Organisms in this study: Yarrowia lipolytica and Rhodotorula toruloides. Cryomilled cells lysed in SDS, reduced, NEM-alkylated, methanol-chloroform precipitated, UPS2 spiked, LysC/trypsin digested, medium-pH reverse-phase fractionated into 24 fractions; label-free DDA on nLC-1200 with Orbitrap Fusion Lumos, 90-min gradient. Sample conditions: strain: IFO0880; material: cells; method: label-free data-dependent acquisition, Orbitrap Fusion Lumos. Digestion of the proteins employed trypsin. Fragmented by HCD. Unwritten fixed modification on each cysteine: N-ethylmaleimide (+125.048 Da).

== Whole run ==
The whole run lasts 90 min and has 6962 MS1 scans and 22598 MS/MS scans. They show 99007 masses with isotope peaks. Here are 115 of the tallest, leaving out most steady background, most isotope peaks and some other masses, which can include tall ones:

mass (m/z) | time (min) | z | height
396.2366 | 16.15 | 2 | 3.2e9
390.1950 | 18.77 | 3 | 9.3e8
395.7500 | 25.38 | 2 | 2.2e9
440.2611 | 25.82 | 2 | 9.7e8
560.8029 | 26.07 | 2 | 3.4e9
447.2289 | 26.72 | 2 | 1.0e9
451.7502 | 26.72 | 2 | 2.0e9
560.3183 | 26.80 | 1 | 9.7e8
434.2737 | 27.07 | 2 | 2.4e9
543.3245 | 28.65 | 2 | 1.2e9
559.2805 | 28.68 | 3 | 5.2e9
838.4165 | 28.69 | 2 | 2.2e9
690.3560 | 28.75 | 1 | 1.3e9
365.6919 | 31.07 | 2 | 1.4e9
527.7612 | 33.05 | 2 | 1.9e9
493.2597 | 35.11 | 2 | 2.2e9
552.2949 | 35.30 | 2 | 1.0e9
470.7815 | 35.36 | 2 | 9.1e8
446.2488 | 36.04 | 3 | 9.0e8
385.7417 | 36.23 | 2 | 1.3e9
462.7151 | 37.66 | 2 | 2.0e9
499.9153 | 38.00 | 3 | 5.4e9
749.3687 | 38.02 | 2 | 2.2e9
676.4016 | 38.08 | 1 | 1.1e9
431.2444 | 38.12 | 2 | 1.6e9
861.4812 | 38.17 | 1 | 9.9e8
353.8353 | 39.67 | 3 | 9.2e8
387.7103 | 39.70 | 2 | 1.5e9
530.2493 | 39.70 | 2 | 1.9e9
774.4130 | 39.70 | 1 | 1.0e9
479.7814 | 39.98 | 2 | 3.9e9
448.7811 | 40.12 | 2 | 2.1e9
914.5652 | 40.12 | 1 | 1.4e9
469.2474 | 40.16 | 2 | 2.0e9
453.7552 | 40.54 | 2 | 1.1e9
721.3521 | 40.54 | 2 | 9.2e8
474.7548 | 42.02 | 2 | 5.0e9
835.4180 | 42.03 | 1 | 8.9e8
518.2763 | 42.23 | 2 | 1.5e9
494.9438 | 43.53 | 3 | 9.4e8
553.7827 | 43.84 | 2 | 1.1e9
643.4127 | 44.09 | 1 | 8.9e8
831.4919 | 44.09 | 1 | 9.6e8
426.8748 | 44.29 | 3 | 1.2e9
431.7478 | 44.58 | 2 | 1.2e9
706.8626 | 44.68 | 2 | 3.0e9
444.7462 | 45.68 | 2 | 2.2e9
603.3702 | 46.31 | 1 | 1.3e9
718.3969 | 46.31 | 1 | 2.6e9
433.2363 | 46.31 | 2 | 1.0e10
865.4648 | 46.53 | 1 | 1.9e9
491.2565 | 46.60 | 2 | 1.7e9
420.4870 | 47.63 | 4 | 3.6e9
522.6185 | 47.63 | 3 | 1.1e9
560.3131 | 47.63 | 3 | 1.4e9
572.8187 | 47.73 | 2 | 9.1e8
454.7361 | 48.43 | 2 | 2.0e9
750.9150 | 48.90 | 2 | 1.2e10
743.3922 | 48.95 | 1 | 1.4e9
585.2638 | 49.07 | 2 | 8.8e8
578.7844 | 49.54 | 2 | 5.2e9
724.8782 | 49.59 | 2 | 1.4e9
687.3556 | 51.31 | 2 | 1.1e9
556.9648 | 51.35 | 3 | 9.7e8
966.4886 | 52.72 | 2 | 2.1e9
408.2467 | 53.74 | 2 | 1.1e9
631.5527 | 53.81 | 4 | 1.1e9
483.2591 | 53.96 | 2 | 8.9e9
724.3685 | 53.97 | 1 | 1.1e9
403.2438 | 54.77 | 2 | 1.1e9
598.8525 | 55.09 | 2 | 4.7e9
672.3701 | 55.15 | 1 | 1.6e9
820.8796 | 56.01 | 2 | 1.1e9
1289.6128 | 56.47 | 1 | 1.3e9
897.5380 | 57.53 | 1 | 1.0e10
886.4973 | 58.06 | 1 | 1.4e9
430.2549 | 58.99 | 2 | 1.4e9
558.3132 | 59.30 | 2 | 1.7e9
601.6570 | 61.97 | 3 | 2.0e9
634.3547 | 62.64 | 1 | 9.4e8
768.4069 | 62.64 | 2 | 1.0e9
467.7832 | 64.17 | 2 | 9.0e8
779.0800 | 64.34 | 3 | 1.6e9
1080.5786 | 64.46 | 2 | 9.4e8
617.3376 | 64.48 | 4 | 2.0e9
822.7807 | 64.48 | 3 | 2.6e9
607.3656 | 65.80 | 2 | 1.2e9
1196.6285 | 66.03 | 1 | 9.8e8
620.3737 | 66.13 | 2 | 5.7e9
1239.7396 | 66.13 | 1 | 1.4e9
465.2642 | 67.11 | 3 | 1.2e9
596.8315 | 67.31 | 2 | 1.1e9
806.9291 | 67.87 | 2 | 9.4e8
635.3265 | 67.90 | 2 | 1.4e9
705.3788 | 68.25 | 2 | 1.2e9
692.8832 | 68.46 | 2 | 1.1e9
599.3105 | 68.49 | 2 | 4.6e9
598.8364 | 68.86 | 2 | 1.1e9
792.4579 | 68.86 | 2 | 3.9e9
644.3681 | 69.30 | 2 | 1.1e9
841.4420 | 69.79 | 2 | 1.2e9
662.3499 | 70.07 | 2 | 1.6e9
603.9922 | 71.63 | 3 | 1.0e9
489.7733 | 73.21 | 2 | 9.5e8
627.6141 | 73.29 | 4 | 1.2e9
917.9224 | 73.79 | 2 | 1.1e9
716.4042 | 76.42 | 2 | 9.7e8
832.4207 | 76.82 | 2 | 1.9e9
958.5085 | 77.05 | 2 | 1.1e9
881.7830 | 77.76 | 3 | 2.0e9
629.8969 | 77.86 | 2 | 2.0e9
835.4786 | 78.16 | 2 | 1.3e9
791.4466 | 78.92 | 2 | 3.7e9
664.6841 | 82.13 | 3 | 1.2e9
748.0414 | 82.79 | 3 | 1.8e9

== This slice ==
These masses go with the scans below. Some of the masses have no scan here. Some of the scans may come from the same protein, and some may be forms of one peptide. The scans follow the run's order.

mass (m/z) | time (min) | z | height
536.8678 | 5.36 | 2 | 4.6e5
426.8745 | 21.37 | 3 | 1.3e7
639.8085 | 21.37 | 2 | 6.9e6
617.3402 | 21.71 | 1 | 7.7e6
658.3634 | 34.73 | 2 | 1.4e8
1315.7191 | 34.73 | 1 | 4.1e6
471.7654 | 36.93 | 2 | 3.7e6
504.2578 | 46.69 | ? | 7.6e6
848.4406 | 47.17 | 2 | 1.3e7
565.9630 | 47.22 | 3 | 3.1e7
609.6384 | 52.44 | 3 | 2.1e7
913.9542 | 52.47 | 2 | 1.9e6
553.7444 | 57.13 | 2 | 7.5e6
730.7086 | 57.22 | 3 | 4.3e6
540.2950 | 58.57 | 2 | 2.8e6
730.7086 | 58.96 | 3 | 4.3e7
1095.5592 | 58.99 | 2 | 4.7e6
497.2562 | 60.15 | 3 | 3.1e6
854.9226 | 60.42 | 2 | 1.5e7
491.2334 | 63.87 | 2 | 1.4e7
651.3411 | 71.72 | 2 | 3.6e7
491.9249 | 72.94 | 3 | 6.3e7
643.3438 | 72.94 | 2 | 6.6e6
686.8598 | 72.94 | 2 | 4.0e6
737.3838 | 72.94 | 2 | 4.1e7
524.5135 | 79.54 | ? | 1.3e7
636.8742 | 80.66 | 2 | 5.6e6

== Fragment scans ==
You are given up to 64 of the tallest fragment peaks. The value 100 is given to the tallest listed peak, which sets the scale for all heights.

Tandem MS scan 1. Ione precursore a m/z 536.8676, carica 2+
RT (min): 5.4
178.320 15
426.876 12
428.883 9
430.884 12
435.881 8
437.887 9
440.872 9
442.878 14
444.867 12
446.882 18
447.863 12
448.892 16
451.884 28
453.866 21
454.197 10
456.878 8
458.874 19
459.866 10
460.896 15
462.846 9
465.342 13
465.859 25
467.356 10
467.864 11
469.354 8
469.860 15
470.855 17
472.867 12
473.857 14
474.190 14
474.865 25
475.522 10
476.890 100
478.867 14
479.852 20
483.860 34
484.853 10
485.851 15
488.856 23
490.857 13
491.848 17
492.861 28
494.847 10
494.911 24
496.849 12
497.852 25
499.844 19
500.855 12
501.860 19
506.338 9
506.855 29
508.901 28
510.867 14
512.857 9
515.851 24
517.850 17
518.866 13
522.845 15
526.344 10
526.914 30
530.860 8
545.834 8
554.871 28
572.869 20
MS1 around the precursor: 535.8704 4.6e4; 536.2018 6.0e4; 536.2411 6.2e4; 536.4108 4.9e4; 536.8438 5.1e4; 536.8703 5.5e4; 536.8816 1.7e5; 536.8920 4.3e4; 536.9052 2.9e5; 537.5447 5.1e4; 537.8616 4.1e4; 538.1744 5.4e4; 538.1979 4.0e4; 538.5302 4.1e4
Fragment ions: no ion series assigned
Proposed peptides: unidentified

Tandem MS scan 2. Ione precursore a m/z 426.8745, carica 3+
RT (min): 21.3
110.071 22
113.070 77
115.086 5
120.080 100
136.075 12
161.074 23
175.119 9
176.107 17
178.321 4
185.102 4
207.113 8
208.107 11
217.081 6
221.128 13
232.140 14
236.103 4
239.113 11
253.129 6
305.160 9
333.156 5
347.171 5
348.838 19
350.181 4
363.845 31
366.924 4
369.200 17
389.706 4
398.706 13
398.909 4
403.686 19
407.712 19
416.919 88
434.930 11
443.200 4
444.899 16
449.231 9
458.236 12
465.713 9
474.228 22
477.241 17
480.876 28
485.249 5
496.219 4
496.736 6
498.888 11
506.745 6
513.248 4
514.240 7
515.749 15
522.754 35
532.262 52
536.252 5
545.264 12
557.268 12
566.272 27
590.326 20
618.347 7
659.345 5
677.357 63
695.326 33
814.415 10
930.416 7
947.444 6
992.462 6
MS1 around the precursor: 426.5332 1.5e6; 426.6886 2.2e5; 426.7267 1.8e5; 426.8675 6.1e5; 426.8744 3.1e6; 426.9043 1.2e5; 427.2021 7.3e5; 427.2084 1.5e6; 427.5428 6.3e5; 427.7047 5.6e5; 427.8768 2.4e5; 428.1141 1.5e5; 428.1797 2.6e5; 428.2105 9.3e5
Fragment ions: 175.119: y1, 477.241: y4, 590.326: y5, 677.357: y6, 814.415: y7, 407.712: y7^2, 458.236: y8^2, 515.749: y9^2, 566.272: y10^2, 659.345: y6-H2O, 398.706: y7-H2O^2, 449.231: y8-H2O^2, 506.745: y9-H2O^2, 557.268: y10-H2O^2, 221.128: a2, 110.071: Imm-H, 120.080: Imm-F
Proposed peptides:
1. FTDTHSLSQSR, probability 99%
From: P-loop containing nucleoside triphosphate hydrolase protein (FGENESH: predicted gene_11.23, A0A0K3CR32)

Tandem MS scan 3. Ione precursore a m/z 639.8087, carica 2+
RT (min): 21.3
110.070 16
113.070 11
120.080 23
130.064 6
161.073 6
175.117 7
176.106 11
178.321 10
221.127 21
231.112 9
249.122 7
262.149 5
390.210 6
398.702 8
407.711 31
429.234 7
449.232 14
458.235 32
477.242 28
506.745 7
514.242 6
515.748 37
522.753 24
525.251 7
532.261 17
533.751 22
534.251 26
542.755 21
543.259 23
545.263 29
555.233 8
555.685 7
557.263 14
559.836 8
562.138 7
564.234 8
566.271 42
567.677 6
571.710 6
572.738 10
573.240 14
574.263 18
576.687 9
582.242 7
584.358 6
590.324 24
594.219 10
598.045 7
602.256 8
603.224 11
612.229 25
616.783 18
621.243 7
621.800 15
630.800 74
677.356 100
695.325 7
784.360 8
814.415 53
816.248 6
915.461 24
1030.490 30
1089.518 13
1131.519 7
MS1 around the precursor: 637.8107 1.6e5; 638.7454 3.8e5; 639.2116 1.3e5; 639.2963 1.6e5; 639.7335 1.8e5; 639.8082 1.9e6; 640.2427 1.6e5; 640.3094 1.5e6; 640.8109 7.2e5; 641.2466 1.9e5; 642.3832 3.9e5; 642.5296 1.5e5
The same neutral mass as scan 2, at another charge and at about the same time. Shared peaks include that scan's y4, y5, y6, y7, y7^2, y8^2, y9^2 and y10^2.
Fragment ions: 175.117: y1, 262.149: y2, 390.210: y3, 477.242: y4, 590.324: y5, 677.356: y6, 814.415: y7, 407.711: y7^2, 915.461: y8, 458.235: y8^2, 1030.490: y9, 515.748: y9^2, 566.271: y10^2, 249.122: b2, 602.256: b5, 398.702: y7-H2O^2, 449.232: y8-H2O^2, 506.745: y9-H2O^2, 557.263: y10-H2O^2, 231.112: b2-H2O, 784.360: b7-H2O, 221.127: a2, 574.263: a5, 630.800: precursor-H2O^2, 110.070: Imm-H, 120.080: Imm-F
Proposed peptides:
1. FTDTHSLSQSR, probability 99%
From: P-loop containing nucleoside triphosphate hydrolase protein (FGENESH: predicted gene_11.23, A0A0K3CR32)

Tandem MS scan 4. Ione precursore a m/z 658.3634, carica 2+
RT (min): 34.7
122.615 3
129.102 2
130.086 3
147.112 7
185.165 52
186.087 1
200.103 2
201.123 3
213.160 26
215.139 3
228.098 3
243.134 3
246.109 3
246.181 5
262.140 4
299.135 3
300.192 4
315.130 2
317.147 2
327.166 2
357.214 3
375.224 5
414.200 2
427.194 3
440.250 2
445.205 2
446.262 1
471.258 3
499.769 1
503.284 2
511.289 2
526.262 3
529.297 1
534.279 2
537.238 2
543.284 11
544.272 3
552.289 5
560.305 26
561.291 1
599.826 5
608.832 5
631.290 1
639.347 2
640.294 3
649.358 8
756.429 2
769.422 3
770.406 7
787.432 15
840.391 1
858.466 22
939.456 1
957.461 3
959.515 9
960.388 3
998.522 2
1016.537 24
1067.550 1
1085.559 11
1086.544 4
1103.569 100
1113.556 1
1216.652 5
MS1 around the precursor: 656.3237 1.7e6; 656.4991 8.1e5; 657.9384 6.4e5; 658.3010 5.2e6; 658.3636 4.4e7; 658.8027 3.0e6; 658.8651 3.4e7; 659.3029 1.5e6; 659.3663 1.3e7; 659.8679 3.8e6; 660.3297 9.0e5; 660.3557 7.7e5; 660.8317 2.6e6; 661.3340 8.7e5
Fragment ions: 147.112: y1, 246.181: y2, 375.224: y3, 503.284: y4, 560.305: y5, 787.432: y7, 858.466: y8, 959.515: y9, 1016.537: y10, 1103.569: y11, 552.289: y11^2, 1216.652: y12, 608.832: y12^2, 213.160: b2, 300.192: b3, 357.214: b4, 529.297: b6, 756.429: b8, 129.102: y1-H2O, 130.086: y1-NH3, 769.422: y7-H2O, 770.406: y7-NH3, 471.258: y9-H2O^2, 998.522: y10-H2O, 499.769: y10-H2O^2, 1085.559: y11-H2O, 1086.544: y11-NH3, 599.826: y12-H2O^2, 440.250: b5-H2O, 511.289: b6-H2O, 639.347: b7-H2O, 185.165: a2, 649.358: precursor-H2O^2, 186.087: int GQ, 200.103: int AQ, 201.123: int LS, 228.098: int SGT-H2O, 246.109: int SGT, 315.130: int GQE, 317.147: int SGTA, 414.200: int VGQE
Proposed peptides:
1. VLSGTAQVGQEVK, probability 99%
From: P-loop containing nucleoside triphosphate hydrolase protein (FGENESH: predicted gene_11.23, A0A0K3CR32)

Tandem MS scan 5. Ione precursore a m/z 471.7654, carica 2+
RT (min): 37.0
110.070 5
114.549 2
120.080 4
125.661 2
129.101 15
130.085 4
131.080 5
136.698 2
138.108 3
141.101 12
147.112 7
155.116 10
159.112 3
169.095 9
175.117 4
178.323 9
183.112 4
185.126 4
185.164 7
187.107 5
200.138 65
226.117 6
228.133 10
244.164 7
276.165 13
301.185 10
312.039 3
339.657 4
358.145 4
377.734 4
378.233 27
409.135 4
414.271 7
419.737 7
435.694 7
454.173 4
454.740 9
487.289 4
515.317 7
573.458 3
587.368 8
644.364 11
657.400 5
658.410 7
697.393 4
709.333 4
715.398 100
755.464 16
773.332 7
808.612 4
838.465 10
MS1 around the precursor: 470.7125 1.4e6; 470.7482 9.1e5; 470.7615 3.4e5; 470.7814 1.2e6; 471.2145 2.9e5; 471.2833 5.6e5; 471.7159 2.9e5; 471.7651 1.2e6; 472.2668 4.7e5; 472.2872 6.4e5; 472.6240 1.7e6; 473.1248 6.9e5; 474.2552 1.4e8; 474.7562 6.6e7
Fragment ions: 147.112: y1, 244.164: y2, 301.185: y3, 414.271: y4, 515.317: y5, 644.364: y6, 715.398: y7, 228.133: b2, 129.101: y1-H2O, 130.085: y1-NH3, 697.393: y7-H2O, 200.138: a2, 185.126: int IA
Proposed peptides:
1. NIAETLGPK, probability 99%
From: BY PROTMAP: gi|647401067|emb|CDR47029.1| RHTO0S13e04896g1_1 [Rhodosporidium toruloides] (FGENESH: predicted gene_18.90, A0A0K3CRE2)

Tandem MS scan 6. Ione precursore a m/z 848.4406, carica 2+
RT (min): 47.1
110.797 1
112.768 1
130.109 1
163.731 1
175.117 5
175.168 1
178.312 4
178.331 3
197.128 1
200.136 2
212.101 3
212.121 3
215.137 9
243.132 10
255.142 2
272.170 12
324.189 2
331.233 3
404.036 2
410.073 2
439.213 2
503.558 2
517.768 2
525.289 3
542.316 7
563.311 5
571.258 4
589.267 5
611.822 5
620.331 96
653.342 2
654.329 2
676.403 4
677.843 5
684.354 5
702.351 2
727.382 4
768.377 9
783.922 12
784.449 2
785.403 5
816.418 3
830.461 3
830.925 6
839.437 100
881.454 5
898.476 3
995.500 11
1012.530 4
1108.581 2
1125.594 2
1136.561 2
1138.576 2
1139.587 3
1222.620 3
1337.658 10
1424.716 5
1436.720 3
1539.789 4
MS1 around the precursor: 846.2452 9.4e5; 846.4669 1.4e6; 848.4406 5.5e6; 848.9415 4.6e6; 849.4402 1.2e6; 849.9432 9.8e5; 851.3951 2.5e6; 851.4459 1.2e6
Fragment ions: 175.117: y1, 272.170: y2, 542.316: y4, 785.403: y6, 898.476: y7, 1012.530: y8, 1125.594: y9, 563.311: y9^2, 620.331: y10^2, 677.843: y11^2, 727.382: y12^2, 783.922: y13^2, 243.132: b2, 684.354: b6, 1424.716: b12, 255.142: y2-NH3, 525.289: y4-NH3, 653.342: y5-H2O, 654.329: y5-NH3, 768.377: y6-NH3, 881.454: y7-NH3, 995.500: y8-NH3, 1108.581: y9-NH3, 1222.620: y10-NH3, 611.822: y10-NH3^2, 1337.658: y11-NH3, 1436.720: y12-NH3, 324.189: b3-H2O, 439.213: b4-H2O, 1136.561: b10-H2O, 215.137: a2, 839.437: precursor-H2O^2
Proposed peptides:
1. ELVDNLNINENRPR, probability 99%
From: BY PROTMAP: gi|472588504|gb|EMS25976.1| CCR4-NOT transcriptional complex subunit CAF120 [Rhodosporidium toruloides NP11] gi|647396296|emb|CDR38336.1| RHTO0S03e08394g1_1 [Rhodosporidium toruloides] (FGENESH: predicted gene_1.521, A0A0K3C835)

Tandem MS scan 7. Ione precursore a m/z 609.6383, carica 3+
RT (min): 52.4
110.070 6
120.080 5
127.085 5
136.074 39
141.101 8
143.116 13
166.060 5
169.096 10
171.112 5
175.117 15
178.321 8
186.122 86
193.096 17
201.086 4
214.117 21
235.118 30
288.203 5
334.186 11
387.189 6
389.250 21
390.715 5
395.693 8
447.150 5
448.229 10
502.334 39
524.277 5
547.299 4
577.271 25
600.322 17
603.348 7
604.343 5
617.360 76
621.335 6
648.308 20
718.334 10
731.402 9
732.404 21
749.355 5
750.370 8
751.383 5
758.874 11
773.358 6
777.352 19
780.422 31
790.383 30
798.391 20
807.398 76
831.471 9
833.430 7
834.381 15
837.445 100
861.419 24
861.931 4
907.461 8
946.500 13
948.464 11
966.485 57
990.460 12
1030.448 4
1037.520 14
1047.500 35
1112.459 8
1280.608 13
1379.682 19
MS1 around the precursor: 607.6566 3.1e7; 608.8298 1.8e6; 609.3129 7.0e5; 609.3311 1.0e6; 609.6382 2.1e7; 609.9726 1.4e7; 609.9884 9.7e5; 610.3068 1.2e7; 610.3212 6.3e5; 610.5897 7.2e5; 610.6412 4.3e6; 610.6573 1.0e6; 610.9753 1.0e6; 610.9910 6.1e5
Fragment ions: 175.117: y1, 288.203: y2, 389.250: y3, 502.334: y4, 617.360: y5, 780.422: y6, 390.715: y6^2, 837.445: y7, 966.485: y8, 1037.520: y9, 1280.608: y11, 1379.682: y12, 758.874: y13^2, 807.398: y14^2, 214.117: b2, 448.229: b4, 547.299: b5, 790.383: b7, 395.693: b7^2, 861.419: b8, 990.460: b9, 798.391: y14-H2O^2, 773.358: b7-NH3, 1030.448: b10-NH3, 186.122: a2, 201.086: int EA, 235.118: int PH, 334.186: int VPH, 577.271: int PHVNE, 648.308: int PHVNEA, 110.070: Imm-H, 136.074: Imm-Y
Proposed peptides:
1. NVPHVNEAEGYDLTLR, probability 99%
From: Putative microtubule-associated protein (FGENESH: predicted gene_9.470, A0A0K3CJZ6)

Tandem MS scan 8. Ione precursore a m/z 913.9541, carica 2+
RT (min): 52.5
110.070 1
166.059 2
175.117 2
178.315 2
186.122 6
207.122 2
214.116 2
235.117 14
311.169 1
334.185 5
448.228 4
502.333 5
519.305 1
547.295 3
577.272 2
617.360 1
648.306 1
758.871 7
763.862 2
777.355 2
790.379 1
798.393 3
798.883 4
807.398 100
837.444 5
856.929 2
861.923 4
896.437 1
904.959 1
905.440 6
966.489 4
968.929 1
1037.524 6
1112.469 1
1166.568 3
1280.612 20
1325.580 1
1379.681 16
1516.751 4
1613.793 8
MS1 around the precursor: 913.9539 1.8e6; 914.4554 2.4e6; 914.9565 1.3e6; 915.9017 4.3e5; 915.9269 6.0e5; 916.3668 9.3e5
Same neutral mass as scan 7, in a different charge state and at about the same time. Shared peaks include scan 7's y5, y7, y8, y9, y11, y12, y13^2 and y14^2.
Fragment ions: 175.117: y1, 502.333: y4, 617.360: y5, 837.444: y7, 966.489: y8, 1037.524: y9, 1166.568: y10, 1280.612: y11, 1379.681: y12, 1516.751: y13, 758.871: y13^2, 1613.793: y14, 807.398: y14^2, 856.929: y15^2, 214.116: b2, 311.169: b3, 448.228: b4, 547.295: b5, 790.379: b7, 1325.580: b12, 798.393: y14-H2O^2, 798.883: y14-NH3^2, 186.122: a2, 519.305: a5, 904.959: precursor-H2O^2, 905.440: precursor-NH3^2, 207.122: int PH-CO, 235.117: int PH, 334.185: int VPH, 577.272: int PHVNE, 648.306: int PHVNEA, 110.070: Imm-H
Proposed peptides:
1. NVPHVNEAEGYDLTLR, probability 99%
From: Putative microtubule-associated protein (FGENESH: predicted gene_9.470, A0A0K3CJZ6)

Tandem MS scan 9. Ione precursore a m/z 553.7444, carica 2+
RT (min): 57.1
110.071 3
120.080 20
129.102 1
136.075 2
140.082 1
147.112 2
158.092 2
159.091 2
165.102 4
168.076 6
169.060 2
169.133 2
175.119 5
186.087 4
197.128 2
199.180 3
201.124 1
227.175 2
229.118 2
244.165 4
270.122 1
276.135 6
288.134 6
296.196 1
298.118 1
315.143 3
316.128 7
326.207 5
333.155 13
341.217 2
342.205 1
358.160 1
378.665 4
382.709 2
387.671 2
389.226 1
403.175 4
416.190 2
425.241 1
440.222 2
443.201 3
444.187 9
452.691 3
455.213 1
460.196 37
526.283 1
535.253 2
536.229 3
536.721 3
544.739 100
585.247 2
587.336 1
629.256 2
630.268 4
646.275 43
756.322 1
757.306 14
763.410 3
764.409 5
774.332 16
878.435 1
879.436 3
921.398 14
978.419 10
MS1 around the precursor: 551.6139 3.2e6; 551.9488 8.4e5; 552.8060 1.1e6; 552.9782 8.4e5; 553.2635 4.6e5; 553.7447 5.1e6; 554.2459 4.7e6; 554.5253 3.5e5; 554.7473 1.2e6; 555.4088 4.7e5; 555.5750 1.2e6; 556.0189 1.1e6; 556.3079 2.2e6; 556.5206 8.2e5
Fragment ions: 175.119: y1, 403.175: y2, 460.196: y3, 646.275: y4, 774.332: y5, 387.671: y5^2, 921.398: y6, 978.419: y7, 186.087: b2, 333.155: b3, 757.306: y5-NH3, 452.691: y6-NH3^2, 168.076: b2-H2O, 169.060: b2-NH3, 315.143: b3-H2O, 316.128: b3-NH3, 443.201: b4-H2O, 444.187: b4-NH3, 630.268: b5-NH3, 158.092: a2, 544.739: precursor-H2O^2, 276.135: int FQ, 120.080: Imm-F, 159.091: Imm-W
Proposed peptides:
1. QGFQWGCR, probability 99%
From: P-loop containing nucleoside triphosphate hydrolase protein (FGENESH: predicted gene_11.23, A0A0K3CR32)

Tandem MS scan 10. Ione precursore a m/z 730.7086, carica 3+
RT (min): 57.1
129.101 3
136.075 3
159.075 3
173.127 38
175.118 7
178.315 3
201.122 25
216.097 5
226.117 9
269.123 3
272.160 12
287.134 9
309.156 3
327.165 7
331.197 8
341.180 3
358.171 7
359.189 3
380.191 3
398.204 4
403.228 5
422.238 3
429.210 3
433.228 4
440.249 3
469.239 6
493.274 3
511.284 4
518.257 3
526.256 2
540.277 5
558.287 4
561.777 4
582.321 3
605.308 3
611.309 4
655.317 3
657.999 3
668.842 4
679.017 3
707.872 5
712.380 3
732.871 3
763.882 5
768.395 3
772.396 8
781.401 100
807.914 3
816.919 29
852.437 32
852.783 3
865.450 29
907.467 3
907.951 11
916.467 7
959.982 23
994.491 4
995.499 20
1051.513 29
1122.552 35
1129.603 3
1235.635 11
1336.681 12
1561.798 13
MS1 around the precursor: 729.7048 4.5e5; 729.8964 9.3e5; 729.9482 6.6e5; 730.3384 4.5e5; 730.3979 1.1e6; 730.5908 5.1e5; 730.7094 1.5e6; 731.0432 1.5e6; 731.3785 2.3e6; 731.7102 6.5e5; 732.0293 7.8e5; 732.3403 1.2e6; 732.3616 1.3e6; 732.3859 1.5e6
Fragment ions: 175.118: y1, 403.228: y3, 518.257: y4, 655.317: y5, 768.395: y6, 865.450: y7, 433.228: y7^2, 994.491: y8, 1051.513: y9, 526.256: y9^2, 1122.552: y10, 561.777: y10^2, 1235.635: y11, 1336.681: y12, 668.842: y12^2, 732.871: y13^2, 1561.798: y14, 781.401: y14^2, 816.919: y15^2, 852.437: y16^2, 916.467: y17^2, 959.982: y18^2, 995.499: y19^2, 201.122: b2, 272.160: b3, 359.189: b4, 558.287: b6, 772.396: y14-H2O^2, 807.914: y15-H2O^2, 907.467: y17-H2O^2, 907.951: y17-NH3^2, 341.180: b4-H2O, 469.239: b5-H2O, 540.277: b6-H2O, 611.309: b7-H2O, 173.127: a2, 331.197: a4, 159.075: int AS, 216.097: int SQ, 226.117: int PQ, 269.123: int ASQ-H2O, 287.134: int ASQ, 309.156: int PQT-H2O, 327.165: int PQT, 358.171: int ASQA, 398.204: int APQT, 440.249: int PQTI, 511.284: int PQTIA
Proposed peptides:
1. SLASQAAPQTIAGEPLHDLDR, probability 99%
From: BY PROTMAP: gi|472588504|gb|EMS25976.1| CCR4-NOT transcriptional complex subunit CAF120 [Rhodosporidium toruloides NP11] gi|647396296|emb|CDR38336.1| RHTO0S03e08394g1_1 [Rhodosporidium toruloides] (FGENESH: predicted gene_1.521, A0A0K3C835)

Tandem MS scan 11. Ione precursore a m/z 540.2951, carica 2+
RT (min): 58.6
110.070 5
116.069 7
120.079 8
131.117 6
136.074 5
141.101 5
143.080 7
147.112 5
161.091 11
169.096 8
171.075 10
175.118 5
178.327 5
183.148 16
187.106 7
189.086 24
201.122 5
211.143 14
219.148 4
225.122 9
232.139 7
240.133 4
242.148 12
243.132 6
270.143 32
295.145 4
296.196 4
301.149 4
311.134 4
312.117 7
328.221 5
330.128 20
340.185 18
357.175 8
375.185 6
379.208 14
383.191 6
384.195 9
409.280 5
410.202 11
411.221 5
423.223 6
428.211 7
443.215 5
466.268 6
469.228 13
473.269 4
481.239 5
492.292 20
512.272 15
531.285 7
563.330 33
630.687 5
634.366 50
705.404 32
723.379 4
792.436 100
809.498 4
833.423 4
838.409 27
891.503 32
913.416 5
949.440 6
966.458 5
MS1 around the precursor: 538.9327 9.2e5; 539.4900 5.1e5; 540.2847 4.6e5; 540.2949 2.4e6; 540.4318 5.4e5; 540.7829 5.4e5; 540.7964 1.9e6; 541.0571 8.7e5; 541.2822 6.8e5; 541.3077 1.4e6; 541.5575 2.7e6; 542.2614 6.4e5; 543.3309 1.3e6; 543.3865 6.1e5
Fragment ions: 175.118: y1, 232.139: y2, 379.208: y3, 492.292: y4, 563.330: y5, 634.366: y6, 705.404: y7, 792.436: y8, 891.503: y9, 189.086: b2, 375.185: b4, 171.075: b2-H2O, 270.143: b3-H2O, 357.175: b4-H2O, 428.211: b5-H2O, 161.091: a2, 531.285: precursor-H2O^2, 143.080: int AA, 169.096: int VS-H2O, 187.106: int VS, 201.122: int TV, 301.149: int SAAA, 120.079: Imm-F
Proposed peptides:
1. STVSAAALFGR, probability 99%
From: Lipoyl synthase, mitochondrial (FGENESH: predicted gene_5.304, A0A0K3CDC3)

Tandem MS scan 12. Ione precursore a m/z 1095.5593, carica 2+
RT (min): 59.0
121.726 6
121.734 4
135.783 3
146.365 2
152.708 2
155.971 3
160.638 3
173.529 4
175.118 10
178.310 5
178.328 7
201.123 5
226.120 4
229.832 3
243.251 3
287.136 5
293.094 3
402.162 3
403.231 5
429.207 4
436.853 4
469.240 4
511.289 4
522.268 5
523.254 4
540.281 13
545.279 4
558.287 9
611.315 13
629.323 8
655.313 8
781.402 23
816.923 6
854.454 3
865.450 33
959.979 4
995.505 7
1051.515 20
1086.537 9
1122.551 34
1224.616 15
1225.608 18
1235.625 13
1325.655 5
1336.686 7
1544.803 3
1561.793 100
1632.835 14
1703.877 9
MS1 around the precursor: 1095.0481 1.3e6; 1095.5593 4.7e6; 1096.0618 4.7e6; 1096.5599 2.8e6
The same neutral mass as scan 10, in a different charge state, but 2 min later. Shared peaks include scan 10's y10, y11, y12, y14, y14^2, y15^2, y18^2 and y19^2.
Fragment ions: 175.118: y1, 403.231: y3, 655.313: y5, 865.450: y7, 1051.515: y9, 1122.551: y10, 1235.625: y11, 1336.686: y12, 1561.793: y14, 781.402: y14^2, 1632.835: y15, 816.923: y15^2, 1703.877: y16, 959.979: y18^2, 995.505: y19^2, 201.123: b2, 558.287: b6, 629.323: b7, 1325.655: b14, 469.240: b5-H2O, 540.281: b6-H2O, 611.315: b7-H2O, 1086.537: precursor-H2O^2, 226.120: int PQ, 287.136: int ASQ, 511.289: int PQTIA
Proposed peptides:
1. SLASQAAPQTIAGEPLHDLDR, probability 99%
From: BY PROTMAP: gi|472588504|gb|EMS25976.1| CCR4-NOT transcriptional complex subunit CAF120 [Rhodosporidium toruloides NP11] gi|647396296|emb|CDR38336.1| RHTO0S03e08394g1_1 [Rhodosporidium toruloides] (FGENESH: predicted gene_1.521, A0A0K3C835)

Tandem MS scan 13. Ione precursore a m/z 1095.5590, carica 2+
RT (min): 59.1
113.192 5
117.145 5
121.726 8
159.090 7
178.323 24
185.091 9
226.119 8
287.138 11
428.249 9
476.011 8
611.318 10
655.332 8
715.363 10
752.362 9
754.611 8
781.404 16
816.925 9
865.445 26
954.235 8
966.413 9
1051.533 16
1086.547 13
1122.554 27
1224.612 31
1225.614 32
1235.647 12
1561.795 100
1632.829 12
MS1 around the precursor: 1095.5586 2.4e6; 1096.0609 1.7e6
Same neutral mass as scan 10, in a different charge state, but 2 min later. The peaks in common include scan 10's y7, y9, y10, y11, y14, y14^2 and y15^2.
Fragment ions: 865.445: y7, 1051.533: y9, 1122.554: y10, 1235.647: y11, 1561.795: y14, 781.404: y14^2, 1632.829: y15, 816.925: y15^2, 611.318: b7-H2O, 1086.547: precursor-H2O^2, 226.119: int PQ, 287.138: int ASQ
Proposed peptides:
1. SLASQAAPQTIAGEPLHDLDR, probability 90%
From: BY PROTMAP: gi|472588504|gb|EMS25976.1| CCR4-NOT transcriptional complex subunit CAF120 [Rhodosporidium toruloides NP11] gi|647396296|emb|CDR38336.1| RHTO0S03e08394g1_1 [Rhodosporidium toruloides] (FGENESH: predicted gene_1.521, A0A0K3C835)

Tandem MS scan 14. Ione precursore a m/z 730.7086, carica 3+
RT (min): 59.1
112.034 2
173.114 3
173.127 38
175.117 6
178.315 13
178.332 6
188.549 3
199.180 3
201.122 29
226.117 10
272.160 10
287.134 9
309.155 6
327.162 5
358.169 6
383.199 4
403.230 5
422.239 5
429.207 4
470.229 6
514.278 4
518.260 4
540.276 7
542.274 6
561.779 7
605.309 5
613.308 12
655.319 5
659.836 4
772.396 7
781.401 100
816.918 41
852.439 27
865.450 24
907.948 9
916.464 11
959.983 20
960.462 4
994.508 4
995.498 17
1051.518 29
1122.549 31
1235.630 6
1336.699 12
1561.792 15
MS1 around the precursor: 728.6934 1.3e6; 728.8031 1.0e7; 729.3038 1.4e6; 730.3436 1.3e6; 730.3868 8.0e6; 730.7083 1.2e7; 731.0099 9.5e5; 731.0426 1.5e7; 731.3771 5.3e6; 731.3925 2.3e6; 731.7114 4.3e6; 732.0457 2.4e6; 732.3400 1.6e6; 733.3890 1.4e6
Same precursor as scan 10, but 2 min later. The peaks in common include that scan's y12, y14, y14^2, y15^2, y16^2, y17^2, y18^2 and y19^2.
Fragment ions: 175.117: y1, 403.230: y3, 518.260: y4, 655.319: y5, 865.450: y7, 994.508: y8, 1051.518: y9, 1122.549: y10, 561.779: y10^2, 1235.630: y11, 1336.699: y12, 1561.792: y14, 781.401: y14^2, 816.918: y15^2, 852.439: y16^2, 916.464: y17^2, 959.983: y18^2, 995.498: y19^2, 201.122: b2, 272.160: b3, 659.836: y12-H2O^2, 772.396: y14-H2O^2, 907.948: y17-NH3^2, 470.229: b5-NH3, 540.276: b6-H2O, 173.127: a2, 226.117: int PQ, 287.134: int ASQ, 358.169: int ASQA
Proposed peptides:
1. SLASQAAPQTIAGEPLHDLDR, probability 99%
From: BY PROTMAP: gi|472588504|gb|EMS25976.1| CCR4-NOT transcriptional complex subunit CAF120 [Rhodosporidium toruloides NP11] gi|647396296|emb|CDR38336.1| RHTO0S03e08394g1_1 [Rhodosporidium toruloides] (FGENESH: predicted gene_1.521, A0A0K3C835)

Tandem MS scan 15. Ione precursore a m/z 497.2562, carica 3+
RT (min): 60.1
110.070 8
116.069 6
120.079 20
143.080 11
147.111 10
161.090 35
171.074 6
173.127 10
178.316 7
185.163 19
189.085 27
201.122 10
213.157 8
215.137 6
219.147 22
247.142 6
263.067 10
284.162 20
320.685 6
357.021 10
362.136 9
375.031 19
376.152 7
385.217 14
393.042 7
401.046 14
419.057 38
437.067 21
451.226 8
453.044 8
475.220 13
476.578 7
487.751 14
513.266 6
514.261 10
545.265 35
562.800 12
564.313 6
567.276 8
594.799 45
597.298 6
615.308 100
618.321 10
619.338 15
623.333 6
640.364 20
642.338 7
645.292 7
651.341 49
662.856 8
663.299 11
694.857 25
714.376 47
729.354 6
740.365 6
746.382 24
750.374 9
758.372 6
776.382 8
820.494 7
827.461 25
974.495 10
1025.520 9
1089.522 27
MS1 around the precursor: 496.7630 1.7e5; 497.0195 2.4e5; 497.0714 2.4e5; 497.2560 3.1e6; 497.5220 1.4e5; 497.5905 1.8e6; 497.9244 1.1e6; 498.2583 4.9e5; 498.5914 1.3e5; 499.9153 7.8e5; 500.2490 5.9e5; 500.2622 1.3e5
Fragment ions: 147.111: y1, 385.217: y3, 514.261: y4, 615.308: y5, 714.376: y6, 827.461: y7, 974.495: y8, 487.751: y8^2, 1089.522: y9, 545.265: y9^2, 594.799: y10^2, 651.341: y11^2, 694.857: y12^2, 189.085: b2, 663.299: b6, 776.382: b7, 597.298: y5-H2O, 1025.520: y9-CH4SO, 513.266: y9-CH4SO^2, 562.800: y10-CH4SO^2, 619.338: y11-CH4SO^2, 642.338: y11-H2O^2, 662.856: y12-CH4SO^2, 171.074: b2-H2O, 284.162: b3-H2O, 645.292: b6-H2O, 758.372: b7-H2O, 161.090: a2, 173.127: int SL-CO, 185.163: int LV-CO, 201.122: int SL, 213.157: int LV, 263.067: int DM[Oxidation], 362.136: int VDM[Oxidation], 376.152: int DM[Oxidation]L, 475.220: int LVDM[Oxidation], 110.070: Imm-H
Proposed peptides:
1. TSLVDM[Oxidation]LVTETHK, probability 99%
From: P-loop containing nucleoside triphosphate hydrolase protein (FGENESH: predicted gene_11.23, A0A0K3CR32)

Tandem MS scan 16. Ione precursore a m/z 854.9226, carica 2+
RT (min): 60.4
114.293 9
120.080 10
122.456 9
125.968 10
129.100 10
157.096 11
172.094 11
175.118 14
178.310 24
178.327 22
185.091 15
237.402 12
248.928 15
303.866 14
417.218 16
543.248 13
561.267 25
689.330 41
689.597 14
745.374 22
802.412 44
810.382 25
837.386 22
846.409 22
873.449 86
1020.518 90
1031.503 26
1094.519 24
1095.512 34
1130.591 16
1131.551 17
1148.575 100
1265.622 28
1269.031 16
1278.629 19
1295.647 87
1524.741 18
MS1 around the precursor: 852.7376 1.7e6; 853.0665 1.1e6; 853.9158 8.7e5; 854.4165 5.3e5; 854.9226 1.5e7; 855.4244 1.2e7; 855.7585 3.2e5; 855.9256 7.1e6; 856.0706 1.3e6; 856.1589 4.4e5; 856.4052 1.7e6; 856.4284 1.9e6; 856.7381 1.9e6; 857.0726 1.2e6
Fragment ions: 175.118: y1, 417.218: y4, 802.412: y8, 873.449: y9, 1148.575: y11, 1295.647: y12, 1524.741: y14, 185.091: b2, 561.267: b5, 689.330: b6, 1020.518: b9, 1131.551: y11-NH3, 1278.629: y12-NH3, 543.248: b5-H2O, 157.096: a2, 846.409: precursor-NH3^2, 120.080: Imm-F
Proposed peptides:
1. SPTQFQFALNSAGANR, probability 99%
From: BY PROTMAP: gi|472588504|gb|EMS25976.1| CCR4-NOT transcriptional complex subunit CAF120 [Rhodosporidium toruloides NP11] gi|647396296|emb|CDR38336.1| RHTO0S03e08394g1_1 [Rhodosporidium toruloides] (FGENESH: predicted gene_1.521, A0A0K3C835)

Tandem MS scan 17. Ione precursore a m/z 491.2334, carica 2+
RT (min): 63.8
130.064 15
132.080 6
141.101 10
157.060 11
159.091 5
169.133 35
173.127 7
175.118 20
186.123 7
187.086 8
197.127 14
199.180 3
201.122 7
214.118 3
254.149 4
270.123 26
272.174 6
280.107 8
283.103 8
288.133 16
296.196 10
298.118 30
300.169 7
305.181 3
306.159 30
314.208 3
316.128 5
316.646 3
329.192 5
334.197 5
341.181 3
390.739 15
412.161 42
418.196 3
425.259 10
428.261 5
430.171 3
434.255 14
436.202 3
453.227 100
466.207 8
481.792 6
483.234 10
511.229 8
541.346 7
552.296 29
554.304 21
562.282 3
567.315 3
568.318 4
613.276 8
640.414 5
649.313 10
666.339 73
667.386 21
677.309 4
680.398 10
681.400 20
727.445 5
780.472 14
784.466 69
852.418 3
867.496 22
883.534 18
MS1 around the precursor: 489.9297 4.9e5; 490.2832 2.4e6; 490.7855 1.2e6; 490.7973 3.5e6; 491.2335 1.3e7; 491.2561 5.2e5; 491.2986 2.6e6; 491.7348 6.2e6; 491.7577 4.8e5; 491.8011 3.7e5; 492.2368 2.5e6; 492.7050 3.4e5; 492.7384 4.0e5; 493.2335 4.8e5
Fragment ions: 175.118: y1, 306.159: y2, 453.227: y3, 552.296: y4, 666.339: y5, 852.418: y6, 316.128: b2, 430.171: b3, 436.202: y3-NH3, 649.313: y5-NH3, 418.196: y6-NH3^2, 298.118: b2-H2O, 412.161: b3-H2O, 511.229: b4-H2O, 288.133: a2, 186.123: int NV-CO, 214.118: int NV, 159.091: Imm-W
Proposed peptides:
1. EWNVFMR, probability 99%
From: hydroxyacylglutathione hydrolase (AAT19DRAFT_13041, A0A2T0ADD4)

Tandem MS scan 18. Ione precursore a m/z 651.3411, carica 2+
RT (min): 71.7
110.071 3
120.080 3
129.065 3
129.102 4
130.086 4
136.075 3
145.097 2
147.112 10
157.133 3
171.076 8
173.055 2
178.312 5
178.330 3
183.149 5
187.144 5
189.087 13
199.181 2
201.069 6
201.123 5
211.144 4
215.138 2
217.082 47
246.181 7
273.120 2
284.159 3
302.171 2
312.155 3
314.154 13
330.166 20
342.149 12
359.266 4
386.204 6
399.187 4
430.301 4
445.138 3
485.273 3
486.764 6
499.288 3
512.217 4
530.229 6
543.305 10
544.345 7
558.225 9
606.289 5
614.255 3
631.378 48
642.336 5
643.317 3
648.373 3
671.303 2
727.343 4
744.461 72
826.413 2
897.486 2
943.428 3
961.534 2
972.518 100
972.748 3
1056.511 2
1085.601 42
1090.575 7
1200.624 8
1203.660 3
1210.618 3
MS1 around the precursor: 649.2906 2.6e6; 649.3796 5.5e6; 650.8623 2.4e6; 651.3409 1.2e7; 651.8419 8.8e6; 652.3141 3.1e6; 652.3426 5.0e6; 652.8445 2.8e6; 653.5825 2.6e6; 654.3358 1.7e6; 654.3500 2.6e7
Fragment ions: 147.112: y1, 246.181: y2, 359.266: y3, 430.301: y4, 544.345: y5, 631.378: y6, 744.461: y7, 972.518: y8, 486.764: y8^2, 1085.601: y9, 543.305: y9^2, 1200.624: y10, 217.082: b2, 330.166: b3, 558.225: b4, 671.303: b5, 943.428: b8, 1056.511: b9, 129.102: y1-H2O, 130.086: y1-NH3, 312.155: b3-H2O, 189.087: a2, 302.171: a3, 530.229: a4, 642.336: precursor-H2O^2, 201.123: int LS, 273.120: int SNA, 314.154: int LC-CO, 342.149: int LC, 386.204: int LSNA
Proposed peptides:
1. TDLCLSNALVK, probability 99%
From: MICOS complex subunit MIC10 (RHTO0S_11e02564g, A0A061B6T0)

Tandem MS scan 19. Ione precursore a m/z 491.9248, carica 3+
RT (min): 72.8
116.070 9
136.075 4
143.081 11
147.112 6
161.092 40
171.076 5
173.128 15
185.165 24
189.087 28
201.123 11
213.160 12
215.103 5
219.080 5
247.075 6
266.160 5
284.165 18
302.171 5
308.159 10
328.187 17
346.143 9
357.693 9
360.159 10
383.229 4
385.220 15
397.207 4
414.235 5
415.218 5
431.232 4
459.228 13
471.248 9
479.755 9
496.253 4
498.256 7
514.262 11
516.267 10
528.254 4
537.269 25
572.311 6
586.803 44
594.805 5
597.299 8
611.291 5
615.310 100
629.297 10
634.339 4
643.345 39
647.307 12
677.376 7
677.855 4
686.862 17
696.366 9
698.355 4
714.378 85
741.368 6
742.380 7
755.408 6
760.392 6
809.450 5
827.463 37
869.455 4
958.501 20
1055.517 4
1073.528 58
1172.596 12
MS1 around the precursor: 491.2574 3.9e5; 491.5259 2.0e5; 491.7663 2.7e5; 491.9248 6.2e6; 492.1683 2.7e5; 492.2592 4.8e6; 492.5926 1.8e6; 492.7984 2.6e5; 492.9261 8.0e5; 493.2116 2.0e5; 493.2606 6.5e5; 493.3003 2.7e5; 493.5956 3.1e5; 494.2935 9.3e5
Compared with scan 15, this peptide measures about 15.99 Da lighter. Recurring here: scan 15's b2, y1, y3, y4, y5, y6 and y7. Moved by the same mass, divided by the ion's charge: scan 15's b6 to 647.307, b7 to 760.392, y8 to 958.501, y8^2 to 479.755, y9 to 1073.528.
Fragment ions: 147.112: y1, 385.220: y3, 514.262: y4, 615.310: y5, 308.159: y5^2, 714.378: y6, 357.693: y6^2, 827.463: y7, 414.235: y7^2, 958.501: y8, 479.755: y8^2, 1073.528: y9, 537.269: y9^2, 1172.596: y10, 586.803: y10^2, 643.345: y11^2, 686.862: y12^2, 189.087: b2, 302.171: b3, 516.267: b5, 647.307: b6, 760.392: b7, 266.160: y2-H2O, 496.253: y4-H2O, 597.299: y5-H2O, 696.366: y6-H2O, 809.450: y7-H2O, 1055.517: y9-H2O, 634.339: y11-H2O^2, 677.855: y12-H2O^2, 171.076: b2-H2O, 383.229: b4-H2O, 498.256: b5-H2O, 629.297: b6-H2O, 742.380: b7-H2O, 161.092: a2, 173.128: int SL-CO, 185.165: int LV-CO, 201.123: int SL, 213.160: int LV, 215.103: int VD, 219.080: int DM-CO, 247.075: int DM, 328.187: int LVD, 346.143: int VDM, 360.159: int DML, 415.218: int SLVD, 459.228: int LVDM
Proposed peptides:
1. TSLVDMLVTETHK, probability 99%
From: P-loop containing nucleoside triphosphate hydrolase protein (FGENESH: predicted gene_11.23, A0A0K3CR32)

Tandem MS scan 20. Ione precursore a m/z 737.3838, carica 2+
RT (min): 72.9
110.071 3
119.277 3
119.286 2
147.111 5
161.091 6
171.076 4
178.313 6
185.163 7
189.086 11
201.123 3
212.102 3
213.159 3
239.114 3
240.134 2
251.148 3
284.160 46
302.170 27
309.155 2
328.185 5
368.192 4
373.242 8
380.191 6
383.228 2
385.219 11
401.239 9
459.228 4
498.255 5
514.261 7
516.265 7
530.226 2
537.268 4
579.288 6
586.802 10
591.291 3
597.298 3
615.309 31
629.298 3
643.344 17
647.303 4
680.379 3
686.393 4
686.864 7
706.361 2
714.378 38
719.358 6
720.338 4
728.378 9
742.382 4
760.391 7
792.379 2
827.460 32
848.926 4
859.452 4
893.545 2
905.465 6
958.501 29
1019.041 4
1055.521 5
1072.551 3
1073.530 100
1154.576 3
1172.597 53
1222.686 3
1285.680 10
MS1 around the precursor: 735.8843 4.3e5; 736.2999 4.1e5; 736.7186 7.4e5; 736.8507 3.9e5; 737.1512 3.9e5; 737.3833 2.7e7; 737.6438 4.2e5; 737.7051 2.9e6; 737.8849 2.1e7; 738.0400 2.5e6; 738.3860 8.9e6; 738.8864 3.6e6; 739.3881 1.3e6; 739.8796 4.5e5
Same neutral mass as scan 19, at another charge and at about the same time. Recurring here: that scan's y7, y8, y9, y9^2, y10, y10^2, y11^2 and y12^2.
Fragment ions: 147.111: y1, 385.219: y3, 514.261: y4, 615.309: y5, 714.378: y6, 827.460: y7, 958.501: y8, 1073.530: y9, 537.268: y9^2, 1172.597: y10, 586.802: y10^2, 1285.680: y11, 643.344: y11^2, 686.864: y12^2, 189.086: b2, 302.170: b3, 401.239: b4, 516.265: b5, 647.303: b6, 760.391: b7, 859.452: b8, 368.192: y3-NH3, 597.298: y5-H2O, 1055.521: y9-H2O, 1154.576: y10-H2O, 171.076: b2-H2O, 284.160: b3-H2O, 383.228: b4-H2O, 498.255: b5-H2O, 629.298: b6-H2O, 742.382: b7-H2O, 161.091: a2, 373.242: a4, 728.378: precursor-H2O^2, 185.163: int LV-CO, 201.123: int SL, 213.159: int LV, 239.114: int TH, 328.185: int LVD, 459.228: int LVDM, 110.071: Imm-H
Proposed peptides:
1. TSLVDMLVTETHK, probability 99%
From: P-loop containing nucleoside triphosphate hydrolase protein (FGENESH: predicted gene_11.23, A0A0K3CR32)

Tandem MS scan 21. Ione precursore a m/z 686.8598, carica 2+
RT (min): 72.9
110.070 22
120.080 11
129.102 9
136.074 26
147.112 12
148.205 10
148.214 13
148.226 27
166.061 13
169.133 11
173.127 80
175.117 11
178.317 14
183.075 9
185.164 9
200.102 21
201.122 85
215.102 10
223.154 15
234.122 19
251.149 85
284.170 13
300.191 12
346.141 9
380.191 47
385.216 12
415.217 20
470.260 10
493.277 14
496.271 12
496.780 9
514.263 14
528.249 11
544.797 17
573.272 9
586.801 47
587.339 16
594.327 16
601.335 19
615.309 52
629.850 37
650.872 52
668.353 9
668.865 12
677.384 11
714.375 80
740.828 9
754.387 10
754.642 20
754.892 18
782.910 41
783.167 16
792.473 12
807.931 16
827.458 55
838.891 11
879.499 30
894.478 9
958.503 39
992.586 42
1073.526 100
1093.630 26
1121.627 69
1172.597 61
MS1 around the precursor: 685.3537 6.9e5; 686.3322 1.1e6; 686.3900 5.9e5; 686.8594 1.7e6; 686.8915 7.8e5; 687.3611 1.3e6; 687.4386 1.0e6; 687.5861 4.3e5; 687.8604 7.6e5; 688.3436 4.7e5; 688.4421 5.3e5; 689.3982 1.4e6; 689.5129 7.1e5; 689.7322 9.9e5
Relative to scan 19, this peptide measures about 101.05 Da lighter. The two peak together, so the shorter may have broken off the longer in the ion source. Shared peaks include scan 19's y4, y5, y6, y7, y8, y9, y10 and y10^2. Moved by the same mass: that scan's b3 to 201.122 (b2 here), b5 to 415.217 (b4 here).
Fragment ions: 147.112: y1, 284.170: y2, 385.216: y3, 514.263: y4, 615.309: y5, 714.375: y6, 827.458: y7, 958.503: y8, 1073.526: y9, 1172.597: y10, 586.801: y10^2, 201.122: b2, 300.191: b3, 415.217: b4, 129.102: y1-H2O, 528.249: b5-H2O, 173.127: a2, 215.102: int VD, 346.141: int VDM, 110.070: Imm-H
Proposed peptides:
1. SLVDMLVTETHK, probability 99%
From: P-loop containing nucleoside triphosphate hydrolase protein (FGENESH: predicted gene_11.23, A0A0K3CR32)

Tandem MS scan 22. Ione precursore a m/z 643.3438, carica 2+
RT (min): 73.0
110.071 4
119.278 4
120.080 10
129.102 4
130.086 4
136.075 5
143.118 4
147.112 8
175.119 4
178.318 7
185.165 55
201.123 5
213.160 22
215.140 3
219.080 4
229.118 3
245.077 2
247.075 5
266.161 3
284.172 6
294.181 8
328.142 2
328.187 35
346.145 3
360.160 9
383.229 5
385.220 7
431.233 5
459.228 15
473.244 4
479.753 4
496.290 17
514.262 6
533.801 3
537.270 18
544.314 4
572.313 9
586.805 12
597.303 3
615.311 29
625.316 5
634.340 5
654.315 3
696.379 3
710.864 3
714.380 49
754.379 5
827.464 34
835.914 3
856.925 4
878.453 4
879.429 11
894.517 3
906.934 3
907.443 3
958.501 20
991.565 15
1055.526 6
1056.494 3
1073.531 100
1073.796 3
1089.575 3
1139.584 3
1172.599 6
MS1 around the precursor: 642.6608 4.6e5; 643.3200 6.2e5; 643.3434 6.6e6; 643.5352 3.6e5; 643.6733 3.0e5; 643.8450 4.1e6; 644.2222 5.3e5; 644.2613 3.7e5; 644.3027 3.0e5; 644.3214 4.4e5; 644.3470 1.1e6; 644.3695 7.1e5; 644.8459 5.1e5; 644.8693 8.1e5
Against scan 21, this peptide measures about 87.03 Da lighter. The two peak together, so the shorter may have broken off the longer in the ion source. Shared peaks include scan 21's y4, y5, y6, y7, y8, y9, y10 and y10^2. Moved by the same mass: that scan's b3 to 213.160 (b2 here), b4 to 328.187 (b3 here).
Fragment ions: 147.112: y1, 284.172: y2, 385.220: y3, 514.262: y4, 615.311: y5, 714.380: y6, 827.464: y7, 958.501: y8, 479.753: y8^2, 1073.531: y9, 537.270: y9^2, 1172.599: y10, 586.805: y10^2, 213.160: b2, 328.187: b3, 459.228: b4, 572.313: b5, 1139.584: b10, 129.102: y1-H2O, 130.086: y1-NH3, 266.161: y2-H2O, 597.303: y5-H2O, 1055.526: y9-H2O, 185.165: a2, 431.233: a4, 544.314: a5, 634.340: precursor-H2O^2, 201.123: int VT, 219.080: int DM-CO, 247.075: int DM, 346.145: int VDM, 360.160: int DML, 110.071: Imm-H
Proposed peptides:
1. LVDMLVTETHK, probability 99%
From: P-loop containing nucleoside triphosphate hydrolase protein (FGENESH: predicted gene_11.23, A0A0K3CR32)

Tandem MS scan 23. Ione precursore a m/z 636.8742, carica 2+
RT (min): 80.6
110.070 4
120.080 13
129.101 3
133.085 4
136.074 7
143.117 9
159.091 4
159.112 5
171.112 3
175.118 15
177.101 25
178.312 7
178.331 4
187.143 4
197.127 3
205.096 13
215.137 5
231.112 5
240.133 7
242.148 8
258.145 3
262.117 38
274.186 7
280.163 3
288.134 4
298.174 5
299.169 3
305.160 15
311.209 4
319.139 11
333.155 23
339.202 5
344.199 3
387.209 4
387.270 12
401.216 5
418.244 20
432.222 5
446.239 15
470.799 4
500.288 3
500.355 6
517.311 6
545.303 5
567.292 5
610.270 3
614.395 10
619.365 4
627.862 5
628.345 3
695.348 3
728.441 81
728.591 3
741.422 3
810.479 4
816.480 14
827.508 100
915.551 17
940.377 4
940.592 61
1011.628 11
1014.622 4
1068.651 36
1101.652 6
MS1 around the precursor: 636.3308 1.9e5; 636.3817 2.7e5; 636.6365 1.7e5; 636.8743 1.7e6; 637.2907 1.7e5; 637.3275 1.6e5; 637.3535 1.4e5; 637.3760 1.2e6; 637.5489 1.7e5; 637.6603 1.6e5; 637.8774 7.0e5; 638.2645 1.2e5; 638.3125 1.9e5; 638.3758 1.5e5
Fragment ions: 175.118: y1, 274.186: y2, 387.270: y3, 500.355: y4, 614.395: y5, 728.441: y6, 827.508: y7, 940.592: y8, 470.799: y8^2, 1011.628: y9, 1068.651: y10, 205.096: b2, 262.117: b3, 333.155: b4, 446.239: b5, 545.303: b6, 810.479: y7-NH3, 177.101: a2, 305.160: a4, 418.244: a5, 517.311: a6, 627.862: precursor-H2O^2, 242.148: int GAL, 120.080: Imm-F
Proposed peptides:
1. GFGALVNNILVR, probability 99%
From: Acyltransferase (AAT19DRAFT_13369, A0A2T0AEC2)

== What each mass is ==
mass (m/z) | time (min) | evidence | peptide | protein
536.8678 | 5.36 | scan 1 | no label | -
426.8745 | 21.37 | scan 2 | FTDTHSLSQSR | P-loop containing nucleoside triphosphate hydrolase protein (A0A0K3CR32)
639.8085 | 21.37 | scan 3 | FTDTHSLSQSR | P-loop containing nucleoside triphosphate hydrolase protein (A0A0K3CR32)
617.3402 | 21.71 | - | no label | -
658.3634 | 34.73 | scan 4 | VLSGTAQVGQEVK | P-loop containing nucleoside triphosphate hydrolase protein (A0A0K3CR32)
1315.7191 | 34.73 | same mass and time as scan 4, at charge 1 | VLSGTAQVGQEVK | P-loop containing nucleoside triphosphate hydrolase protein (A0A0K3CR32)
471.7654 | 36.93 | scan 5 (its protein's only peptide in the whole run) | NIAETLGPK | BY PROTMAP: gi|647401067|emb|CDR47029.1| RHTO0S13e04896g1_1 [Rhodosporidium toruloides] (A0A0K3CRE2) (rests on one peptide)
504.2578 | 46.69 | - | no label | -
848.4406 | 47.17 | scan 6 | ELVDNLNINENRPR | BY PROTMAP: gi|472588504|gb|EMS25976.1| CCR4-NOT transcriptional complex subunit CAF120 [Rhodosporidium toruloides NP11] gi|647396296|emb|CDR38336.1| RHTO0S03e08394g1_1 [Rhodosporidium toruloides] (A0A0K3C835)
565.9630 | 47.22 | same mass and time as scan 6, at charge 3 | ELVDNLNINENRPR | BY PROTMAP: gi|472588504|gb|EMS25976.1| CCR4-NOT transcriptional complex subunit CAF120 [Rhodosporidium toruloides NP11] gi|647396296|emb|CDR38336.1| RHTO0S03e08394g1_1 [Rhodosporidium toruloides] (A0A0K3C835)
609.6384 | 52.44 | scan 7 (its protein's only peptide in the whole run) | NVPHVNEAEGYDLTLR | Putative microtubule-associated protein (A0A0K3CJZ6) (rests on one peptide)
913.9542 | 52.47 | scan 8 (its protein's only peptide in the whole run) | NVPHVNEAEGYDLTLR | Putative microtubule-associated protein (A0A0K3CJZ6) (rests on one peptide)
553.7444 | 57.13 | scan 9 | QGFQWGCR | P-loop containing nucleoside triphosphate hydrolase protein (A0A0K3CR32)
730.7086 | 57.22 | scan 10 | SLASQAAPQTIAGEPLHDLDR | BY PROTMAP: gi|472588504|gb|EMS25976.1| CCR4-NOT transcriptional complex subunit CAF120 [Rhodosporidium toruloides NP11] gi|647396296|emb|CDR38336.1| RHTO0S03e08394g1_1 [Rhodosporidium toruloides] (A0A0K3C835)
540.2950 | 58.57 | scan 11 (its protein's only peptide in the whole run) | STVSAAALFGR | Lipoyl synthase, mitochondrial (A0A0K3CDC3) (rests on one peptide)
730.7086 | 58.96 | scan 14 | SLASQAAPQTIAGEPLHDLDR | BY PROTMAP: gi|472588504|gb|EMS25976.1| CCR4-NOT transcriptional complex subunit CAF120 [Rhodosporidium toruloides NP11] gi|647396296|emb|CDR38336.1| RHTO0S03e08394g1_1 [Rhodosporidium toruloides] (A0A0K3C835)
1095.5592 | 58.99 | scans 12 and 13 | SLASQAAPQTIAGEPLHDLDR | BY PROTMAP: gi|472588504|gb|EMS25976.1| CCR4-NOT transcriptional complex subunit CAF120 [Rhodosporidium toruloides NP11] gi|647396296|emb|CDR38336.1| RHTO0S03e08394g1_1 [Rhodosporidium toruloides] (A0A0K3C835)
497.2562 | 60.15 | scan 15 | TSLVDM[Oxidation]LVTETHK | P-loop containing nucleoside triphosphate hydrolase protein (A0A0K3CR32)
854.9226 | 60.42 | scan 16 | SPTQFQFALNSAGANR | BY PROTMAP: gi|472588504|gb|EMS25976.1| CCR4-NOT transcriptional complex subunit CAF120 [Rhodosporidium toruloides NP11] gi|647396296|emb|CDR38336.1| RHTO0S03e08394g1_1 [Rhodosporidium toruloides] (A0A0K3C835)
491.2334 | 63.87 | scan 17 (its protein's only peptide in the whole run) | EWNVFMR | hydroxyacylglutathione hydrolase (A0A2T0ADD4) (rests on one peptide)
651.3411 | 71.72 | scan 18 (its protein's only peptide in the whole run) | TDLCLSNALVK | MICOS complex subunit MIC10 (A0A061B6T0) (rests on one peptide)
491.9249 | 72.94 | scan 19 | TSLVDMLVTETHK | P-loop containing nucleoside triphosphate hydrolase protein (A0A0K3CR32)
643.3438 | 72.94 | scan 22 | LVDMLVTETHK | P-loop containing nucleoside triphosphate hydrolase protein (A0A0K3CR32)
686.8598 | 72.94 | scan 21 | SLVDMLVTETHK | P-loop containing nucleoside triphosphate hydrolase protein (A0A0K3CR32)
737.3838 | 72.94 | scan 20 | TSLVDMLVTETHK | P-loop containing nucleoside triphosphate hydrolase protein (A0A0K3CR32)
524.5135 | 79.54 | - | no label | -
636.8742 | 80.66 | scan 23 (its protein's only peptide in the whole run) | GFGALVNNILVR | Acyltransferase (A0A2T0AEC2) (rests on one peptide)

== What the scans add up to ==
- Scans 2, 3, 4, 9, 15, 19, 20, 21 and 22: 6 peptides of P-loop containing nucleoside triphosphate hydrolase protein (FGENESH: predicted gene_11.23, A0A0K3CR32). These scans cover residues 154-166, 177-187, 505-517 and 778-785 of its 980 residues.
- Scans 6, 10, 12, 13, 14 and 16: 3 peptides of BY PROTMAP: gi|472588504|gb|EMS25976.1| CCR4-NOT transcriptional complex subunit CAF120 [Rhodosporidium toruloides NP11] gi|647396296|emb|CDR38336.1| RHTO0S03e08394g1_1 [Rhodosporidium toruloides] (FGENESH: predicted gene_1.521, A0A0K3C835). These scans cover residues 141-161, 251-266 and 542-555 of its 1606 residues.